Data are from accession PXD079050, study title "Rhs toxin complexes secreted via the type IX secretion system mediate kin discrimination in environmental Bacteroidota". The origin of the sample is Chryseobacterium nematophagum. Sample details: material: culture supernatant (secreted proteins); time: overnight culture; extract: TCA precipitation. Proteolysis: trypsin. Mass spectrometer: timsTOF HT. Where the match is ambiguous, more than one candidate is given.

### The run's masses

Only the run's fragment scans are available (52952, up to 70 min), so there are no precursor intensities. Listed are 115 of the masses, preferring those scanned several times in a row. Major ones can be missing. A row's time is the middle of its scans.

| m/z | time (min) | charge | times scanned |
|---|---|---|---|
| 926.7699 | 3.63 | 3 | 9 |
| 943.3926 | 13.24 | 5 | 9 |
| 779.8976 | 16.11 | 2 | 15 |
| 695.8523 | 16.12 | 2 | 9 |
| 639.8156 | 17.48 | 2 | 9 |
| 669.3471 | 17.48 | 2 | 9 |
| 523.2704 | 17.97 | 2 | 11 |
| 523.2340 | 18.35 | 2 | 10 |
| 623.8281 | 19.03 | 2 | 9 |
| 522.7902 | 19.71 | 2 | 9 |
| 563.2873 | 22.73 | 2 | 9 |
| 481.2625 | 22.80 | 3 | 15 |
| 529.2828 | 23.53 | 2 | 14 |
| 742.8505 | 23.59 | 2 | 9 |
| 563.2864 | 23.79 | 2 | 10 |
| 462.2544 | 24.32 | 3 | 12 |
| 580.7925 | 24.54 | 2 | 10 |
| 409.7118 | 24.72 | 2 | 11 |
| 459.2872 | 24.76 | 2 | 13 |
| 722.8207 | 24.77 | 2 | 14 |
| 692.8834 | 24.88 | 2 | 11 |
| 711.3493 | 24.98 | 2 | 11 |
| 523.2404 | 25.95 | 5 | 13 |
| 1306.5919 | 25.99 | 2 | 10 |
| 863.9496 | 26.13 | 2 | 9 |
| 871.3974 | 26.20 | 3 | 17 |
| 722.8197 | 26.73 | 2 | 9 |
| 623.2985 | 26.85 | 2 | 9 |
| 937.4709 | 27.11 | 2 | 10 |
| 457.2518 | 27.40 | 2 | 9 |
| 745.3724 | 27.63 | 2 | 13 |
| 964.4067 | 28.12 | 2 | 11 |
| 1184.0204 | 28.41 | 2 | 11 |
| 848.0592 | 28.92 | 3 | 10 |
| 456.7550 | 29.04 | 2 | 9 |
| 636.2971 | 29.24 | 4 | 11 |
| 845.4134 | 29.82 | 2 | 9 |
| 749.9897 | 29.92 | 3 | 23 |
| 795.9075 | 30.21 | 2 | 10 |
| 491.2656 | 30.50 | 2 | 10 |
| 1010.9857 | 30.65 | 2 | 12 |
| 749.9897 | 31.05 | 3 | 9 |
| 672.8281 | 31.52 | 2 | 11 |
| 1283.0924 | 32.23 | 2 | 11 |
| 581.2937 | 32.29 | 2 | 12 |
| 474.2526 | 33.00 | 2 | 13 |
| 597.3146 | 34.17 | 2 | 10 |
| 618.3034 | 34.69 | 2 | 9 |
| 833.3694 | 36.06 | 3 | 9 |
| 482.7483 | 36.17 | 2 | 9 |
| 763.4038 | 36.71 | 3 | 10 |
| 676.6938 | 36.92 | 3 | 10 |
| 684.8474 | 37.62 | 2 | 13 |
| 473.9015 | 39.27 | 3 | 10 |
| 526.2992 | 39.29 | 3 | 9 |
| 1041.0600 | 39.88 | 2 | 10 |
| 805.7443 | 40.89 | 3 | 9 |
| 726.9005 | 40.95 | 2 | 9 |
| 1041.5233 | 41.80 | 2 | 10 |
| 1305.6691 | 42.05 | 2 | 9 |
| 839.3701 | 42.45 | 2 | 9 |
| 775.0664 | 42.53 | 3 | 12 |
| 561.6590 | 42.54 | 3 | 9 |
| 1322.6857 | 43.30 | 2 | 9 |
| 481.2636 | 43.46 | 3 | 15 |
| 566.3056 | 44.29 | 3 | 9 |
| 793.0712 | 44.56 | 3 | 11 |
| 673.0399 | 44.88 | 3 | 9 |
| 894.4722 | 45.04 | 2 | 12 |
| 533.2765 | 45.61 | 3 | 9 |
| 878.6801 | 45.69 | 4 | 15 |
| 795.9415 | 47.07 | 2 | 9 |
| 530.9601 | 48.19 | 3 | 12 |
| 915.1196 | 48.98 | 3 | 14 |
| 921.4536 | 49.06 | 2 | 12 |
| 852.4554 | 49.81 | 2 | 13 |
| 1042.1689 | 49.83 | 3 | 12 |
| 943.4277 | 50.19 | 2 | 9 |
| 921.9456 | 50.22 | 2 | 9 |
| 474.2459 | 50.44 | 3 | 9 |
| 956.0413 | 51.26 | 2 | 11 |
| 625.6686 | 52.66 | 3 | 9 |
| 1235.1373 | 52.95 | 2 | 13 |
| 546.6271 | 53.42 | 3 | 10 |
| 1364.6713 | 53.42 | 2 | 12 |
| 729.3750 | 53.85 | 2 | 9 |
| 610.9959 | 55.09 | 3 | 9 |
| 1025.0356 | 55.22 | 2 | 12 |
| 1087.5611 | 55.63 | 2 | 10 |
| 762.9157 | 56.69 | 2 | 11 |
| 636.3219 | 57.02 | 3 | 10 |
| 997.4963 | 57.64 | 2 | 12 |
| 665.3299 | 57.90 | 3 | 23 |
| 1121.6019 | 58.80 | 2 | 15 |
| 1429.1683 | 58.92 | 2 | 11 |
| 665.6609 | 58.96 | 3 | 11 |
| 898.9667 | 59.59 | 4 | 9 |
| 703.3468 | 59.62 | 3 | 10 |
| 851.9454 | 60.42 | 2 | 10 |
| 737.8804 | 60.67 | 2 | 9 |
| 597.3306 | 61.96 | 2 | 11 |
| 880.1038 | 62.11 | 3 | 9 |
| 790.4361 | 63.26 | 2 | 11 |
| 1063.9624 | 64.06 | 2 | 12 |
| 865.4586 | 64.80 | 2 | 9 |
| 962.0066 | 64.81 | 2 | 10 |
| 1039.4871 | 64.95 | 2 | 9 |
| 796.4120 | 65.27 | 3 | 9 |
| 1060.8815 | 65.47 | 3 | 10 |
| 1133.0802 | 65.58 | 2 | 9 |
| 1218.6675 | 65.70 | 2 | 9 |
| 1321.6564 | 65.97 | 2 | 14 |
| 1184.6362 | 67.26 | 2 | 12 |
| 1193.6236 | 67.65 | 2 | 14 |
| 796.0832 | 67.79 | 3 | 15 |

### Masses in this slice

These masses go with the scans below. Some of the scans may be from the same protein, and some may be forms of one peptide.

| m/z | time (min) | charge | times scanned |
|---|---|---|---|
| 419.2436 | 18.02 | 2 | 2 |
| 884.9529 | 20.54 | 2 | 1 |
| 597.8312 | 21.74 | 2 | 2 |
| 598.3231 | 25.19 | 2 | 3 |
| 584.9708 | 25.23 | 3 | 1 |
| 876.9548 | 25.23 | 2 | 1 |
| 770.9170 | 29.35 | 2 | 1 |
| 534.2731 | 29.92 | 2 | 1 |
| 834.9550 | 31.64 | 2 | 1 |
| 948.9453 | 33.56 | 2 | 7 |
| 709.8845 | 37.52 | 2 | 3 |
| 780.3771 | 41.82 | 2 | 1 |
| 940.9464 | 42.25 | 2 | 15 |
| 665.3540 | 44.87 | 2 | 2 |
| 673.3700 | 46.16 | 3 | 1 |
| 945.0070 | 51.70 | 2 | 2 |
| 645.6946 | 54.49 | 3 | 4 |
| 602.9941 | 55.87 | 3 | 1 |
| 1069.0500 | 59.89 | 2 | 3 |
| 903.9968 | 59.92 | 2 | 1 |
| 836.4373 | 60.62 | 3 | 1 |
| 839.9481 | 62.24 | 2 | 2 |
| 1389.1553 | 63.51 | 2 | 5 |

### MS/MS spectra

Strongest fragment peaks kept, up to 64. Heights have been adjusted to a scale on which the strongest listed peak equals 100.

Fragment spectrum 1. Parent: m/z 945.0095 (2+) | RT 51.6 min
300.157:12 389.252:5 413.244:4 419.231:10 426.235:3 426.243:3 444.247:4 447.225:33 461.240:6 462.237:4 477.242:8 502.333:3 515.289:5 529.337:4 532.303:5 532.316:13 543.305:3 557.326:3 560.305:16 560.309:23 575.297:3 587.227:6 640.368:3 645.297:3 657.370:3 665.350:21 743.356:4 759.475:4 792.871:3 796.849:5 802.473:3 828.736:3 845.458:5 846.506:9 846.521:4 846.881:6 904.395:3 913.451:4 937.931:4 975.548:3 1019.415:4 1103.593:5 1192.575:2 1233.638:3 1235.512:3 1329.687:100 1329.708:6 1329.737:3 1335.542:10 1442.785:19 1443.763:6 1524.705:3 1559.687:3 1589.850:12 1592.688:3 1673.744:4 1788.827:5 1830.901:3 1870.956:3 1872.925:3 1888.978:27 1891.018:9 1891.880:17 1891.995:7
Marked peaks: 389.252 is y3+, 502.333 is y4+, 759.475 is y7+, 846.506 is y8+, 975.548 is y9+, 1103.593 is y10+, 1329.708 is y12+, 665.350 is y12++, 1442.785 is y13+, 1589.850 is y14+, 300.157 is b3+, 447.225 is b4+, 560.309 is b5+, 657.370 is b6+, 543.305 is y10-H2O++, 419.231 is a4+, 532.316 is a5+
ID: AEVFLPEQESGSLILTR (99%)
From: Uncharacterized protein (D1632_12990, A0A3M7L968)

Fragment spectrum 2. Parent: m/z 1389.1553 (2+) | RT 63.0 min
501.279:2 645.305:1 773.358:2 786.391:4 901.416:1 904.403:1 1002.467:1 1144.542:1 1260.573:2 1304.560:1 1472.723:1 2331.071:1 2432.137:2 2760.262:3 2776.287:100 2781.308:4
Marked peaks: -
ID: unassigned
Part of the spectrum fits: NMVTGAAQMDGAILVC(cam)AATDGPMPQTR (2+), giving 501.279 is y4+, 645.305 is b7+, 773.358 is b8+, 786.391 is y7+, 901.416 is y8+, 904.403 is b9+, 1002.467 is y9+, 1144.542 is y11+, 1260.573 is b13+, 1472.723 is b15+, 2432.137 is y24+

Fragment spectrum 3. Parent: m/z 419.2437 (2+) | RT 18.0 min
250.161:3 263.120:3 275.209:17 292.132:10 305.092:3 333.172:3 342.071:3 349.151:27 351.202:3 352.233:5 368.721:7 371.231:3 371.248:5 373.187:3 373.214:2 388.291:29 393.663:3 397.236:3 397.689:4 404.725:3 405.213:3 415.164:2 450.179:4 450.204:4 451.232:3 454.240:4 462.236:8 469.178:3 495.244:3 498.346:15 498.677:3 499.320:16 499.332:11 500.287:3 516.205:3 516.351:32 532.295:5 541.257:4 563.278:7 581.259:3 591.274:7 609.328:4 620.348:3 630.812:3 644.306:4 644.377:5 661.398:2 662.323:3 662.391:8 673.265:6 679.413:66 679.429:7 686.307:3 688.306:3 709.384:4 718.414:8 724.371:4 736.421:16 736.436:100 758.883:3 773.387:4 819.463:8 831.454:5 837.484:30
Marked peaks: 275.209 is y2+, 388.291 is y3+, 516.351 is y4+, 679.413 is y5+, 736.436 is y6+, 368.721 is y6++, 563.278 is b5+, 499.320 is y4-NH3+, 662.391 is y5-NH3+, 837.484 is p+, 349.151 is GYQ internal, 405.213 is YQL internal, 462.236 is GYQL internal
ID: TGYQLKK (90%)
From: Uncharacterized protein (D1632_12990, A0A3M7L968)

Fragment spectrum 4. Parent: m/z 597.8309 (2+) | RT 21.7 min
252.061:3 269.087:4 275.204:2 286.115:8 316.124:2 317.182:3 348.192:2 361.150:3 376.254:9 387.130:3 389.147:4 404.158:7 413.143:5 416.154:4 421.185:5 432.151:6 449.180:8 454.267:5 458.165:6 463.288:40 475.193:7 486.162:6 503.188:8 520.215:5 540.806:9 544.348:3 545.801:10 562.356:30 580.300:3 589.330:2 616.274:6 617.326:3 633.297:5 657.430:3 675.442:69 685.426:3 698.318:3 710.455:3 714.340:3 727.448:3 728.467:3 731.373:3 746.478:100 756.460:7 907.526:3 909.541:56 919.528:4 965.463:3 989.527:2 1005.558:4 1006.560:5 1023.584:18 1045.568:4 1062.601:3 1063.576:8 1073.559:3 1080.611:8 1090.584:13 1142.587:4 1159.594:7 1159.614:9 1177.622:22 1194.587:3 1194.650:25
Marked peaks: 376.254 is y3+, 463.288 is y4+, 562.356 is y5+, 675.442 is y6+, 746.478 is y7+, 909.541 is y8+, 1023.584 is y9+, 1080.611 is y10+, 540.806 is y10++, 286.115 is b3+, 449.180 is b4+, 520.215 is b5+, 633.297 is b6+, 544.348 is y5-H2O+, 657.430 is y6-H2O+, 728.467 is y7-H2O+, 1006.560 is y9-NH3+, 1062.601 is y10-H2O+, 1063.576 is y10-NH3+, 269.087 is b3-NH3+, 432.151 is b4-NH3+, 503.188 is b5-NH3+, 616.274 is b6-NH3+, 421.185 is a4+, 1194.650 is p+, 317.182 is STK internal, 348.192 is YAL internal
ID: NGNYALVSTKK (99%)
From: Uncharacterized protein (D1632_12990, A0A3M7L968)

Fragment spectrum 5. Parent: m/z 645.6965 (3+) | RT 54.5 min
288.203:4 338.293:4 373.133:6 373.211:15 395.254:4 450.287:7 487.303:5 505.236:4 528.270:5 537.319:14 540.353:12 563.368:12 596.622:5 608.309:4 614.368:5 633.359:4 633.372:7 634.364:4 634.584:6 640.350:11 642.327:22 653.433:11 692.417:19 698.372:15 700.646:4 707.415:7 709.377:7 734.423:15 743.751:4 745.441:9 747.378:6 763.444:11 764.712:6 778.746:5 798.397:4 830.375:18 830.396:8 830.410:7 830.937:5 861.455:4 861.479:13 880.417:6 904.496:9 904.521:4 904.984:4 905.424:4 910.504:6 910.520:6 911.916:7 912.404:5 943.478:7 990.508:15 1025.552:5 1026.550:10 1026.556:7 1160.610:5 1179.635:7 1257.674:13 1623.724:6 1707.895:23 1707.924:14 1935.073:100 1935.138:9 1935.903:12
Marked peaks: 450.287 is y3+, 563.368 is y4+, 692.417 is y5+, 763.444 is y6+, 698.372 is y11++, 1707.895 is y14+, 540.353 is b5+, 653.433 is b6+, 910.520 is b8+, 1025.552 is b9+, 745.441 is y6-H2O+, 1935.073 is p+, 373.133 is QED internal
ID: KVAQIIQEDFAELFRK (99%)
From: Ribosome-binding factor A (rbfA, A0A3M7TGP9)

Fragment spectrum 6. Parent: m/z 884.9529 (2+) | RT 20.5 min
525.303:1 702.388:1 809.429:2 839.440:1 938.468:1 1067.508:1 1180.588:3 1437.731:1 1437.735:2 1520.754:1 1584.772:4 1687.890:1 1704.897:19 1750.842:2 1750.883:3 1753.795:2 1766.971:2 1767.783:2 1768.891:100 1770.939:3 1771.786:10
Marked peaks: 809.429 is y6+, 938.468 is y7+, 1067.508 is y8+, 1180.588 is y9+, 1437.735 is y11+, 1584.772 is y12+, 702.388 is b6+, 525.303 is b5-CH4SO+, 1768.891 is p+
ID: AIM(ox)KEIEENKTQYR (90%)
From: Ribosome-binding factor A (rbfA, A0A3M7TGP9)

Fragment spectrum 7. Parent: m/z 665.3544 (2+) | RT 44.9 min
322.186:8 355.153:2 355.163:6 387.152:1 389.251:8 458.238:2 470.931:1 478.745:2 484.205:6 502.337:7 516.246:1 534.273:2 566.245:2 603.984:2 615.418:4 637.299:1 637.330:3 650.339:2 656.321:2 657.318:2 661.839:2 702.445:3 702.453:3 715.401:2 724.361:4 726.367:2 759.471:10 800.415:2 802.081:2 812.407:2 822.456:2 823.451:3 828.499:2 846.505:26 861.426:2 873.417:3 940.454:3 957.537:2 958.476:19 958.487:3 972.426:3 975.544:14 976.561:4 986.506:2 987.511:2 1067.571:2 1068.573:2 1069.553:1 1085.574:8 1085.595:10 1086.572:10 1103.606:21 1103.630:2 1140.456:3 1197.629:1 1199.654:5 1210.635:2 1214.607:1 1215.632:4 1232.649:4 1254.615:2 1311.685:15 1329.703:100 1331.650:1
Relative to scan 1, this peptide measures about 559.31 Da lighter. Shared peaks include scan 1's y3+, y4+, y7+, y8+, y9+ and y10+.
Marked peaks: 389.251 is y3+, 502.337 is y4+, 615.418 is y5+, 702.453 is y6+, 759.471 is y7+, 846.505 is y8+, 975.544 is y9+, 1103.606 is y10+, 1232.649 is y11+, 355.163 is b3+, 484.205 is b4+, 828.499 is y8-H2O+, 957.537 is y9-H2O+, 1085.595 is y10-H2O+, 1086.572 is y10-NH3+, 1215.632 is y11-NH3+, 1329.703 is p+, 387.152 is EQE internal
ID: PEQESGSLILTR (99%)
From: Uncharacterized protein (D1632_12990, A0A3M7L968)

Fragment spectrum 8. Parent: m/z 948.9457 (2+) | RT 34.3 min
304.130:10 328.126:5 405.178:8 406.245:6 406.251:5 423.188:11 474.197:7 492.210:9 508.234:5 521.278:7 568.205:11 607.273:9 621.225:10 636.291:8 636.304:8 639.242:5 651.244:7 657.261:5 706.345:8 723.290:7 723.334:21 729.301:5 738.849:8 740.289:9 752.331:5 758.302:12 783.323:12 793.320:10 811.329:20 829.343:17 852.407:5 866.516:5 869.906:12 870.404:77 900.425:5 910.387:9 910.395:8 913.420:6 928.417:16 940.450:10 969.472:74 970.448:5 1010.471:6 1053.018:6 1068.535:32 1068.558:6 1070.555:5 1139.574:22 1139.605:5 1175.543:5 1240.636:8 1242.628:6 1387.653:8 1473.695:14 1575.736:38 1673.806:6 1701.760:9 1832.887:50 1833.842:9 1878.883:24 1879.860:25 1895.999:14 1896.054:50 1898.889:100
Marked peaks: 406.251 is y3+, 521.278 is y4+, 636.304 is y5+, 723.334 is y6+, 870.404 is y7+, 969.472 is y8+, 1068.535 is y9+, 1139.574 is y10+, 1240.636 is y11+, 1387.653 is y12+, 1575.736 is y14+, 869.906 is y15++, 913.420 is y16++, 423.188 is b4+, 657.261 is b6+, 758.302 is b7+, 829.343 is b8+, 928.417 is b9+, 852.407 is y7-H2O+, 304.130 is b3-H2O+, 405.178 is b4-H2O+, 492.210 is b5-H2O+, 639.242 is b6-H2O+, 740.289 is b7-H2O+, 811.329 is b8-H2O+, 910.395 is b9-H2O+
ID: ASYTSM(ox)TAVVFSDDMKK (99%)
From: Uncharacterized protein (D1632_12990, A0A3M7L968)

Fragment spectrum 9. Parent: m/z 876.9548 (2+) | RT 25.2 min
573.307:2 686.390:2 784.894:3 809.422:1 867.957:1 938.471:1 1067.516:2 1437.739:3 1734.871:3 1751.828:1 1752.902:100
Against scan 6, this peptide measures about 16.00 Da lighter. Shared peaks include that scan's y6+, y7+, y8+ and y11+. Moved by the same mass: that scan's b6+ to 686.390.
Marked peaks: 809.422 is y6+, 938.471 is y7+, 1067.516 is y8+, 1437.739 is y11+, 784.894 is y12++, 573.307 is b5+, 686.390 is b6+, 867.957 is p-H2O++, 1752.902 is p+
ID: AIMKEIEENKTQYR (90%)
From: Ribosome-binding factor A (rbfA, A0A3M7TGP9)

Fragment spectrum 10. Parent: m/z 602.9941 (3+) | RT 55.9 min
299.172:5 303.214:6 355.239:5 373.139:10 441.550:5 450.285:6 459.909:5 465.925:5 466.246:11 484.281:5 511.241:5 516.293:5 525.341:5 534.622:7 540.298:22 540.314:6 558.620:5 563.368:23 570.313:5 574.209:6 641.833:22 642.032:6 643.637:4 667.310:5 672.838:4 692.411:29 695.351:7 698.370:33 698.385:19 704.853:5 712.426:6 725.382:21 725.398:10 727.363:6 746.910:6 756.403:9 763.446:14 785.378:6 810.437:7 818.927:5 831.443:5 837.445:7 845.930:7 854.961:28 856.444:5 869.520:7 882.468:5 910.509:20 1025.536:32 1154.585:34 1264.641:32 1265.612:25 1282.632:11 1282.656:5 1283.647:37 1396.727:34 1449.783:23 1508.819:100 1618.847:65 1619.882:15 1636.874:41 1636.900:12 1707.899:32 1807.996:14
Relative to scan 5, this peptide measures about 128.11 Da lighter. Shared peaks include that scan's y3+, y4+, y5+, y6+, y11++ and y14+.
Marked peaks: 303.214 is y2+, 450.285 is y3+, 563.368 is y4+, 692.411 is y5+, 763.446 is y6+, 910.509 is y7+, 1025.536 is y8+, 1154.585 is y9+, 1282.632 is y10+, 641.833 is y10++, 698.370 is y11++, 1508.819 is y12+, 1636.874 is y13+, 818.927 is y13++, 1707.899 is y14+, 299.172 is b3+, 525.341 is b5+, 1264.641 is y10-H2O+, 1265.612 is y10-NH3+, 1618.847 is y13-H2O+, 810.437 is y13-NH3++, 373.139 is QED internal, 484.281 is IIQE internal
ID: VAQIIQEDFAELFRK (99%)
From: Ribosome-binding factor A (rbfA, A0A3M7TGP9)

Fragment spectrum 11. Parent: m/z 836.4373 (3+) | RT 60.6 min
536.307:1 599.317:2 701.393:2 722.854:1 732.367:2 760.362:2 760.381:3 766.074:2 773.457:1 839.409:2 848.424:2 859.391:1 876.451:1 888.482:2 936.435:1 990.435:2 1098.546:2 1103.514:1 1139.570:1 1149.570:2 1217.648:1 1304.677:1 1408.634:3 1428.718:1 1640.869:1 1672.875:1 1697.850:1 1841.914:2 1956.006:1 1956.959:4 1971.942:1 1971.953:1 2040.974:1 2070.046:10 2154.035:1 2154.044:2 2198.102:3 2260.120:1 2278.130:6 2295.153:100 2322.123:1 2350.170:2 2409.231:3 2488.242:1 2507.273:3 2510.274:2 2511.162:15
Marked peaks: 773.457 is y6+, 888.482 is y7+, 848.424 is y14++, 1956.959 is y16+, 2070.046 is y17+, 2198.102 is y18+, 2295.153 is y19+, 1304.677 is b11+, 2278.130 is y19-NH3+, 1139.570 is y19-NH3++
ID: VIPQLNFYLDTSLDDVERIEK (90%)
From: Ribosome-binding factor A (rbfA, A0A3M7TGP9)

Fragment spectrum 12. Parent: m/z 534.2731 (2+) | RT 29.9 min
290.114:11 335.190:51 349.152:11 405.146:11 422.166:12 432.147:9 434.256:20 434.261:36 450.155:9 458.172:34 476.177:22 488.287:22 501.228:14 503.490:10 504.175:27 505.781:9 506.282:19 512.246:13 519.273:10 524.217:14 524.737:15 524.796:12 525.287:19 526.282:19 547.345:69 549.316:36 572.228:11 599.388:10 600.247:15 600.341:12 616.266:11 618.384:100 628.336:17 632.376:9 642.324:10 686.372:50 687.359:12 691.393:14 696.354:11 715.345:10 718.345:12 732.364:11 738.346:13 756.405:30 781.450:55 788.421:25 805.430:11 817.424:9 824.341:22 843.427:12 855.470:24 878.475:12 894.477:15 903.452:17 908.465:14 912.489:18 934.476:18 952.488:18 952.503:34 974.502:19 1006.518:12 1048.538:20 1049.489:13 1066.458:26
Marked peaks: 335.190 is y3+, 434.261 is y4+, 547.345 is y5+, 618.384 is y6+, 781.450 is y7+, 952.503 is y9+, 450.155 is b4+, 878.475 is y8-NH3+, 432.147 is b4-H2O+, 504.175 is b5-NH3+, 616.266 is b6-H2O+, 715.345 is b7-H2O+, 422.166 is a4+, 349.152 is NYA internal
ID: N(deam)GNYALVSTK (95%)
From: Uncharacterized protein (D1632_12990, A0A3M7L968)

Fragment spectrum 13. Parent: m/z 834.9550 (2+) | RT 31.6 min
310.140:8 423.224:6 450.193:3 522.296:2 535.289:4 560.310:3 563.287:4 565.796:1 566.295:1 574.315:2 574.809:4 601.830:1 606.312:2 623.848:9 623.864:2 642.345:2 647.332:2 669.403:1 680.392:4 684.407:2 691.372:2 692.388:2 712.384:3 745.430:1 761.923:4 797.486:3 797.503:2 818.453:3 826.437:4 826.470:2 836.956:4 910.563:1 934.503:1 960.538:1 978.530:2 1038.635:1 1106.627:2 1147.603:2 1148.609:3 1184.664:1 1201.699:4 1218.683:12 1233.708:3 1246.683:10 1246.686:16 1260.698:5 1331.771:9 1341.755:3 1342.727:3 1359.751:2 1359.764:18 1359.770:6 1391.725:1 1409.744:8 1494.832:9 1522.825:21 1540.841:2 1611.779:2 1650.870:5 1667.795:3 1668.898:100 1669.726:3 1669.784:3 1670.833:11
Marked peaks: 310.140 is y2+, 423.224 is y3+, 522.296 is y4+, 978.530 is y8+, 1106.627 is y9+, 450.193 is b4+, 563.287 is b5+, 691.372 is b6+, 934.503 is b8+, 1147.603 is b10+, 574.315 is b10++, 1246.683 is b11+, 623.848 is b11++, 1359.764 is b12+, 680.392 is b12++, 1522.825 is b13+, 761.923 is b13++, 1201.699 is y10-H2O+, 565.796 is b10-NH3++, 1341.755 is b12-H2O+, 1342.727 is b12-NH3+, 535.289 is a5+, 1218.683 is a11+, 1331.771 is a12+, 1494.832 is a13+, 826.437 is p-NH3++, 1668.898 is p+, 566.295 is b10-NH3++ M+1, 1148.609 is b10+ M+1
ID: TGYQLKKDNVVIYQ (99%)
From: Uncharacterized protein (D1632_12990, A0A3M7L968)

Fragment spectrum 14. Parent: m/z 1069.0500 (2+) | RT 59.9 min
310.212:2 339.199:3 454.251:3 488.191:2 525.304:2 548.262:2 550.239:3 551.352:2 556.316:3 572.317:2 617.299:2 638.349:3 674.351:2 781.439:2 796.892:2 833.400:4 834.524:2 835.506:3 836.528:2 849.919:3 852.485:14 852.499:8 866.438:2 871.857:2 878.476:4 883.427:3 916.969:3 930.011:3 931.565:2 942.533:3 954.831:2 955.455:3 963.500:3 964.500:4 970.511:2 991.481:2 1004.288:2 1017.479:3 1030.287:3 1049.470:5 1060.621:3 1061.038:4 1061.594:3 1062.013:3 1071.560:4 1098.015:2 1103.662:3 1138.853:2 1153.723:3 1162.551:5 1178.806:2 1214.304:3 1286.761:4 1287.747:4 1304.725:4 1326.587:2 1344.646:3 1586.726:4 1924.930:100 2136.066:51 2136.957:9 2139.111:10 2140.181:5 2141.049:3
Marked peaks: 833.400 is y7+, 1049.470 is y9+, 1162.551 is y10+, 1586.726 is y13+, 1924.930 is y16+, 310.212 is b3+, 551.352 is b5+, 339.199 is IPQ internal
ID: VIPQLNFYLDTSLDDVER (90%)
From: Ribosome-binding factor A (rbfA, A0A3M7TGP9)

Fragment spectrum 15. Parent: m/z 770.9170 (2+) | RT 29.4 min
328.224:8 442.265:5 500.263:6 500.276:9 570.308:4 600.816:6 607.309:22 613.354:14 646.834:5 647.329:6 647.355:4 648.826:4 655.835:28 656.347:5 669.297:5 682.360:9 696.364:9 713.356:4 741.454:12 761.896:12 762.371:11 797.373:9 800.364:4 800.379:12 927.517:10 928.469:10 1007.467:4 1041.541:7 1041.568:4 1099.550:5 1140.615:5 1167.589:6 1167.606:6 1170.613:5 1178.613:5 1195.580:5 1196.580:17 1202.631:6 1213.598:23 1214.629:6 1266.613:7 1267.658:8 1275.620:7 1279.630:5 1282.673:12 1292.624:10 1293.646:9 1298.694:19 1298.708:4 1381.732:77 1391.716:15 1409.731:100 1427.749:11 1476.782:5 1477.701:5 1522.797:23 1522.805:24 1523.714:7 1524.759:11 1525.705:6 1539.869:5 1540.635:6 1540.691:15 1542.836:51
Marked peaks: 328.224 is y3+, 442.265 is y4+, 800.379 is y8+, 928.469 is y9+, 1041.568 is y10+, 1170.613 is y11+, 1298.694 is y12+, 1427.749 is y13+, 500.276 is b4+, 613.354 is b5+, 741.454 is b6+, 927.517 is b8+, 1099.550 is b10+, 1213.598 is b11+, 607.309 is b11++, 655.835 is b12++, 1409.731 is b13+, 1195.580 is b11-H2O+, 1196.580 is b11-NH3+, 1292.624 is b12-H2O+, 1293.646 is b12-NH3+, 646.834 is b12-H2O++, 647.329 is b12-NH3++, 1391.716 is b13-H2O+, 696.364 is b13-H2O++, 1381.732 is a13+, 761.896 is p-H2O++
ID: IEKELKGEGDNPVL (99%)
From: Ribosome-binding factor A (rbfA, A0A3M7TGP9)

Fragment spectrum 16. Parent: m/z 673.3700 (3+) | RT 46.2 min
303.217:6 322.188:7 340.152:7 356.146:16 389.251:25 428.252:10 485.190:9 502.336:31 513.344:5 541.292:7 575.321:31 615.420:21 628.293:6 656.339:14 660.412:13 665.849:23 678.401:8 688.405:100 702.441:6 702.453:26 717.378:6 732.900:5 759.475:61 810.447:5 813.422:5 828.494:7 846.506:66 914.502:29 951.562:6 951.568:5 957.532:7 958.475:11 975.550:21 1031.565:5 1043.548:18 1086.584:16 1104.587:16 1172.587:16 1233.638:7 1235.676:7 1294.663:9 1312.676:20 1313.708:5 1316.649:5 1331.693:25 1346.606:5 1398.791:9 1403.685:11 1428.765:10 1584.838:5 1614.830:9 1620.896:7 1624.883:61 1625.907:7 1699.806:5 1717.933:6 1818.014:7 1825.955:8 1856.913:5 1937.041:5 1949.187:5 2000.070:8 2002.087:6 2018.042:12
Against scan 1, this peptide measures about 129.08 Da heavier. Shared peaks include scan 1's y3+, y4+, y7+, y8+ and y9+.
Marked peaks: 389.251 is y3+, 502.336 is y4+, 615.420 is y5+, 702.453 is y6+, 759.475 is y7+, 846.506 is y8+, 975.550 is y9+, 1104.587 is y10+, 1233.638 is y11+, 665.849 is y12++, 428.252 is b4+, 575.321 is b5+, 688.405 is b6+, 914.502 is b8+, 1043.548 is b9+, 1172.587 is b10+, 1316.649 is b12+, 1403.685 is b13+, 828.494 is y8-H2O+, 957.532 is y9-H2O+, 1086.584 is y10-H2O+, 1312.676 is y12-H2O+, 1825.955 is b17-H2O+, 660.412 is a6+, 356.146 is PEQ(deam) internal, 485.190 is PEQ(deam)E internal
ID: KAEVFLPEQ(deam)ESGSLILTR (99%)
From: Uncharacterized protein (D1632_12990, A0A3M7L968)

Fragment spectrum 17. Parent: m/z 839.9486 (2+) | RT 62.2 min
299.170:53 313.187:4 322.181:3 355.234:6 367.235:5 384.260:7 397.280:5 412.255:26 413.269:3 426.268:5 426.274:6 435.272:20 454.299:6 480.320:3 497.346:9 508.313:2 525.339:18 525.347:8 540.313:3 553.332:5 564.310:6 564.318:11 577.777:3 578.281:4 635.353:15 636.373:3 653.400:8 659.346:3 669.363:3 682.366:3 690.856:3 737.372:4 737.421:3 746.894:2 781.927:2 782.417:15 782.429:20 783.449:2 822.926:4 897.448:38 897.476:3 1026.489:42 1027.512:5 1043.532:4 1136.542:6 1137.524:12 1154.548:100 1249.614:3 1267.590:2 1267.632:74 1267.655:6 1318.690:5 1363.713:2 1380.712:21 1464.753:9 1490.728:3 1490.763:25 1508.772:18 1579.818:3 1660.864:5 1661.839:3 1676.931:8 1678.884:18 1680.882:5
Compared with scan 10, this peptide measures about 128.08 Da lighter. Recurring here: that scan's b3+ and b5+. Moved by the same mass: scan 10's y6+ to 635.353 (y5+ here), y7+ to 782.417 (y6+ here), y8+ to 897.448 (y7+ here), y9+ to 1026.489 (y8+ here), y10+ to 1154.548 (y9+ here).
Marked peaks: 322.181 is y2+, 435.272 is y3+, 564.310 is y4+, 635.353 is y5+, 782.417 is y6+, 897.448 is y7+, 1026.489 is y8+, 1154.548 is y9+, 577.777 is y9++, 1267.632 is y10+, 1380.712 is y11+, 690.856 is y11++, 1508.772 is y12+, 1579.818 is y13+, 299.170 is b3+, 412.255 is b4+, 525.339 is b5+, 653.400 is b6+, 782.429 is b7+, 897.476 is b8+, 1136.542 is y9-H2O+, 1137.524 is y9-NH3+, 1249.614 is y10-H2O+, 1363.713 is y11-NH3+, 1490.763 is y12-H2O+, 508.313 is b5-NH3+, 636.373 is b6-NH3+, 1027.512 is b9-NH3+, 384.260 is a4+, 497.346 is a5+, 1678.884 is p+, 313.187 is AQI internal, 355.234 is QII internal, 426.268 is AQII internal, 578.281 is y9++ M+1
ID: VAQIIQEDFAELFR (99%)
From: Ribosome-binding factor A (rbfA, A0A3M7TGP9)

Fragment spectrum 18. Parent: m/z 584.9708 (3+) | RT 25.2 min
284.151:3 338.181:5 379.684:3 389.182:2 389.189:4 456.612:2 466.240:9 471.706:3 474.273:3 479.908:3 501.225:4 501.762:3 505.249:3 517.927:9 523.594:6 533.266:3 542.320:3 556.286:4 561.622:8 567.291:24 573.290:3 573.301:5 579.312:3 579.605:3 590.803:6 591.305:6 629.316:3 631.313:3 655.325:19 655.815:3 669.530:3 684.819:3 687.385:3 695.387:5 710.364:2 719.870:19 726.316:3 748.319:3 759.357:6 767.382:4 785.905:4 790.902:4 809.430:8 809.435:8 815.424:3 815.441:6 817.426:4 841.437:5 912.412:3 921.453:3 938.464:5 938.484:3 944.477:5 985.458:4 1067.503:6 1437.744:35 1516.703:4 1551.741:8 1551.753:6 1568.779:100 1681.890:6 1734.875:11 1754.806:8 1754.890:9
Same neutral mass as scan 9, at another charge and at about the same time. The peaks in common include that scan's b5+, y6+, y7+, y8+ and y11+.
Marked peaks: 338.181 is y2+, 466.240 is y3+, 567.291 is y4+, 284.151 is y4++, 695.387 is y5+, 809.430 is y6+, 938.464 is y7+, 1067.503 is y8+, 590.803 is y9++, 655.325 is y10++, 1437.744 is y11+, 1568.779 is y12+, 523.594 is y12+++, 1681.890 is y13+, 841.437 is y13++, 573.301 is b5+, 815.441 is b7+, 944.477 is b8+, 921.453 is y7-NH3+, 710.364 is y11-H2O++, 1551.753 is y12-NH3+, 556.286 is b5-NH3+, 389.189 is MKE internal, 591.305 is y9++ M+1
ID: AIMKEIEENKTQYR (99%)
From: Ribosome-binding factor A (rbfA, A0A3M7TGP9)

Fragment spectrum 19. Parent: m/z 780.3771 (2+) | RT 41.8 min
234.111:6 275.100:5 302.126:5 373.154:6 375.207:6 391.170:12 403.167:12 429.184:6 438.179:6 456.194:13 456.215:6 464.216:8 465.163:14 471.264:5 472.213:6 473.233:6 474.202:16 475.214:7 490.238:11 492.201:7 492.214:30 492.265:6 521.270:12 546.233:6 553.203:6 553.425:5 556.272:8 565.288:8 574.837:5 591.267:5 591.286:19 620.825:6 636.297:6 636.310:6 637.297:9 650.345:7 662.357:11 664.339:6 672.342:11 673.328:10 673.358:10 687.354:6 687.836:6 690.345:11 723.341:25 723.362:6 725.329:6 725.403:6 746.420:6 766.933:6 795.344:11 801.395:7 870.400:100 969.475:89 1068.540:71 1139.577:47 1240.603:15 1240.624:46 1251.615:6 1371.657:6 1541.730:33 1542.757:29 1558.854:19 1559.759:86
Compared with scan 8, the neutral mass is about 337.14 Da lighter. The peaks in common include that scan's y4+, y5+, y6+, y7+, y8+, y9+, y10+ and y11+. Shifted by that mass: scan 8's b8+ to 492.214 (b5+ here), b9+ to 591.286 (b6+ here).
Marked peaks: 521.270 is y4+, 636.297 is y5+, 723.341 is y6+, 870.400 is y7+, 969.475 is y8+, 1068.540 is y9+, 1139.577 is y10+, 1240.624 is y11+, 620.825 is y11++, 1371.657 is y12+, 492.214 is b5+, 591.286 is b6+, 690.345 is b7+, 403.167 is b4-H2O+, 474.202 is b5-H2O+, 672.342 is b7-H2O+, 464.216 is a5+, 662.357 is a7+, 465.163 is FSDD internal
ID: TSMTAVVFSDDMKK (99%)
From: Uncharacterized protein (D1632_12990, A0A3M7L968)

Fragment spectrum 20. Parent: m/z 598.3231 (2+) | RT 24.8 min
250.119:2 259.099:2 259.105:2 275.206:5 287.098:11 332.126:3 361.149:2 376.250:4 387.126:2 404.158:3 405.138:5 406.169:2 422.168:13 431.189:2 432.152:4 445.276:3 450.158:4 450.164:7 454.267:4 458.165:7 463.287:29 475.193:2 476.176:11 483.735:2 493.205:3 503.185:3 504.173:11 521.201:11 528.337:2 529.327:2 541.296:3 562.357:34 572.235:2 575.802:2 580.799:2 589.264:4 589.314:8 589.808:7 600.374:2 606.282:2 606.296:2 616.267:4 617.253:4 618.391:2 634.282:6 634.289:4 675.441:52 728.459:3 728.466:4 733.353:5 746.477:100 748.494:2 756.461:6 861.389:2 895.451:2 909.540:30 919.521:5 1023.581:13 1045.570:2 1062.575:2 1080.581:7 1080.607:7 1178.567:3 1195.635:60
Relative to scan 4, the neutral mass is about 0.98 Da heavier. Shared peaks include that scan's y3+, y4+, y5+, y6+, y7+, y8+, y9+ and y10+. Moved by the same mass: that scan's b3+ to 287.098, b4+ to 450.164, b5+ to 521.201, b6+ to 634.282.
Marked peaks: 275.206 is y2+, 376.250 is y3+, 463.287 is y4+, 562.357 is y5+, 675.441 is y6+, 746.477 is y7+, 909.540 is y8+, 1023.581 is y9+, 1080.607 is y10+, 287.098 is b3+, 450.164 is b4+, 521.201 is b5+, 634.282 is b6+, 733.353 is b7+, 445.276 is y4-H2O+, 728.466 is y7-H2O+, 432.152 is b4-H2O+, 503.185 is b5-H2O+, 504.173 is b5-NH3+, 616.267 is b6-H2O+, 617.253 is b6-NH3+, 259.105 is a3+, 422.168 is a4+, 493.205 is a5+, 589.314 is p-H2O++, 589.808 is p-NH3++, 1195.635 is p+, 406.169 is GNYA internal
ID: N(deam)GNYALVSTKK (95%)
From: Uncharacterized protein (D1632_12990, A0A3M7L968)

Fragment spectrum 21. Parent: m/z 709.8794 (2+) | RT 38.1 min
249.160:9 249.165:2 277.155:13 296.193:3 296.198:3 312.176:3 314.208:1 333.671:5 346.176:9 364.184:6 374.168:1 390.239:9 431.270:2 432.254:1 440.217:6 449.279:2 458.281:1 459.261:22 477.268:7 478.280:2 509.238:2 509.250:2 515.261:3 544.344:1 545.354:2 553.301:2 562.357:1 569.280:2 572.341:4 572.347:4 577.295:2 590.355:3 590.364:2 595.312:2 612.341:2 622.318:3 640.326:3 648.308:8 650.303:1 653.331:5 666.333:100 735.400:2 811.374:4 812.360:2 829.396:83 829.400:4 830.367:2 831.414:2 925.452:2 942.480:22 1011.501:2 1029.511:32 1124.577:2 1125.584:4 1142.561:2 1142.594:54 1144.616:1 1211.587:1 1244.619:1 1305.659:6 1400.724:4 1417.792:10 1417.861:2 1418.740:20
Marked peaks: 312.176 is y2+, 569.280 is y4+, 666.333 is y5+, 333.671 is y5++, 829.396 is y6+, 942.480 is y7+, 1029.511 is y8+, 515.261 is y8++, 1142.594 is y9+, 1305.659 is y10+, 653.331 is y10++, 277.155 is b2+, 390.239 is b3+, 477.268 is b4+, 590.355 is b5+, 1244.619 is b10+, 812.360 is y6-NH3+, 925.452 is y7-NH3+, 1011.501 is y8-H2O+, 1124.577 is y9-H2O+, 459.261 is b4-H2O+, 572.347 is b5-H2O+, 735.400 is b6-H2O+, 249.160 is a2+, 449.279 is a4+, 562.357 is a5+, 1418.740 is p+, 296.198 is LSI-H2O internal, 314.208 is LSI internal, 346.176 is YLS-H2O internal, 364.184 is YLS internal
ID: IYLSIYPQEHR (99%)
From: Ribosome-binding factor A (rbfA, A0A3M7TGP9)

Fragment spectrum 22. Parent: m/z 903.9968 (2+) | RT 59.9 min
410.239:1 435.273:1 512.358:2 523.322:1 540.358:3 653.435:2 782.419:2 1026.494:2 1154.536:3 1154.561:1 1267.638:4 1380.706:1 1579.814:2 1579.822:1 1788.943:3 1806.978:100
Against scan 5, this peptide measures about 128.09 Da lighter. Recurring here: scan 5's b5+ and b6+. Shifted by that mass: that scan's y4+ to 435.273 (y3+ here), y14+ to 1579.814 (y13+ here).
Marked peaks: 435.273 is y3+, 782.419 is y6+, 1026.494 is y8+, 1154.536 is y9+, 1267.638 is y10+, 1380.706 is y11+, 1579.814 is y13+, 540.358 is b5+, 653.435 is b6+, 410.239 is b4-NH3+, 523.322 is b5-NH3+, 512.358 is a5+, 1806.978 is p+
ID: KVAQIIQEDFAELFR (99%)
From: Ribosome-binding factor A (rbfA, A0A3M7TGP9)

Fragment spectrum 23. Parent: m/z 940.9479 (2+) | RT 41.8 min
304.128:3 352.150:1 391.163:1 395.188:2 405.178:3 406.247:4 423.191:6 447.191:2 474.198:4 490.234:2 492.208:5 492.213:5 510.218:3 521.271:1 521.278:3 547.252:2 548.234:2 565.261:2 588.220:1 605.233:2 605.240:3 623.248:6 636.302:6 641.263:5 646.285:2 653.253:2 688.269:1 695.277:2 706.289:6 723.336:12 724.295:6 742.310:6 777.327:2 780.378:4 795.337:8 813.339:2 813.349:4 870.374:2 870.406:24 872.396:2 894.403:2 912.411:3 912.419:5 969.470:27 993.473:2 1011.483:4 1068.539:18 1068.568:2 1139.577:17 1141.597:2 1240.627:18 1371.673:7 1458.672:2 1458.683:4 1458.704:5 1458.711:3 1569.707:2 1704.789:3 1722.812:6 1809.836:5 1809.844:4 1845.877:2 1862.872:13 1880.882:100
Compared with scan 8, this peptide measures about 16.00 Da lighter. The peaks in common include that scan's y4+, y5+, y6+, y7+, y8+, y9+, y10+ and y11+. Moved by the same mass: scan 8's b6+ to 641.263, b7+ to 742.310, b8+ to 813.349, b9+ to 912.411, y12+ to 1371.673.
Marked peaks: 406.247 is y3+, 521.278 is y4+, 636.302 is y5+, 723.336 is y6+, 870.406 is y7+, 969.470 is y8+, 1068.539 is y9+, 1139.577 is y10+, 1240.627 is y11+, 1371.673 is y12+, 1458.704 is y13+, 780.378 is y14++, 1722.812 is y15+, 1809.836 is y16+, 423.191 is b4+, 510.218 is b5+, 641.263 is b6+, 742.310 is b7+, 813.349 is b8+, 912.411 is b9+, 1011.483 is b10+, 1704.789 is y15-H2O+, 304.128 is b3-H2O+, 405.178 is b4-H2O+, 492.208 is b5-H2O+, 623.248 is b6-H2O+, 724.295 is b7-H2O+, 795.337 is b8-H2O+, 894.403 is b9-H2O+, 993.473 is b10-H2O+, 1880.882 is p+, 352.150 is SYT internal, 391.163 is SMTA internal
ID: ASYTSMTAVVFSDDMKK (99%)
From: Uncharacterized protein (D1632_12990, A0A3M7L968)

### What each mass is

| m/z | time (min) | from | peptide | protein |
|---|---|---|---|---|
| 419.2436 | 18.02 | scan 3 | TGYQLKK | Uncharacterized protein (A0A3M7L968) |
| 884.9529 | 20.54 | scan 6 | AIM(ox)KEIEENKTQYR | rbfA |
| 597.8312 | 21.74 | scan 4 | NGNYALVSTKK | Uncharacterized protein (A0A3M7L968) |
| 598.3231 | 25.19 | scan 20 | N(deam)GNYALVSTKK | Uncharacterized protein (A0A3M7L968) |
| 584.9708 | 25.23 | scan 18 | AIMKEIEENKTQYR | rbfA |
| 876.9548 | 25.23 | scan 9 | AIMKEIEENKTQYR | rbfA |
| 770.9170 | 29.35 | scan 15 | IEKELKGEGDNPVL | rbfA |
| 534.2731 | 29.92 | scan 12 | N(deam)GNYALVSTK | Uncharacterized protein (A0A3M7L968) |
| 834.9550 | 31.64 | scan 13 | TGYQLKKDNVVIYQ | Uncharacterized protein (A0A3M7L968) |
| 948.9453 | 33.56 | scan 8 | ASYTSM(ox)TAVVFSDDMKK | Uncharacterized protein (A0A3M7L968) |
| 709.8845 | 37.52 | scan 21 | IYLSIYPQEHR | rbfA |
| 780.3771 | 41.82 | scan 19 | TSMTAVVFSDDMKK | Uncharacterized protein (A0A3M7L968) |
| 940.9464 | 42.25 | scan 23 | ASYTSMTAVVFSDDMKK | Uncharacterized protein (A0A3M7L968) |
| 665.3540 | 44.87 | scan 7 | PEQESGSLILTR | Uncharacterized protein (A0A3M7L968) |
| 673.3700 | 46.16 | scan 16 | KAEVFLPEQ(deam)ESGSLILTR | Uncharacterized protein (A0A3M7L968) |
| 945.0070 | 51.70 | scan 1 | AEVFLPEQESGSLILTR | Uncharacterized protein (A0A3M7L968) |
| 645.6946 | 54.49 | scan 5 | KVAQIIQEDFAELFRK | rbfA |
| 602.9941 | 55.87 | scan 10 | VAQIIQEDFAELFRK | rbfA |
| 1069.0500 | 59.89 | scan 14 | VIPQLNFYLDTSLDDVER | rbfA |
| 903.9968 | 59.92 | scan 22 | KVAQIIQEDFAELFR | rbfA |
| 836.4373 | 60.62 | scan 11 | VIPQLNFYLDTSLDDVERIEK | rbfA |
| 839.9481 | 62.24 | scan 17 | VAQIIQEDFAELFR | rbfA |
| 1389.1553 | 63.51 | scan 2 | unassigned | - |

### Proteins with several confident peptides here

- Scans 1, 3, 4, 7, 8, 12, 13, 16, 19, 20 and 23: 9 peptides of Uncharacterized protein (D1632_12990, A0A3M7L968). These scans cover residues 62-95 and 104-128 of its 128 residues.
- Scans 5, 6, 9, 10, 11, 14, 15, 17, 18, 21 and 22: 9 peptides of Ribosome-binding factor A (rbfA, A0A3M7TGP9). These scans cover residues 8-23, 50-60, 62-75 and 88-119 of its 119 residues.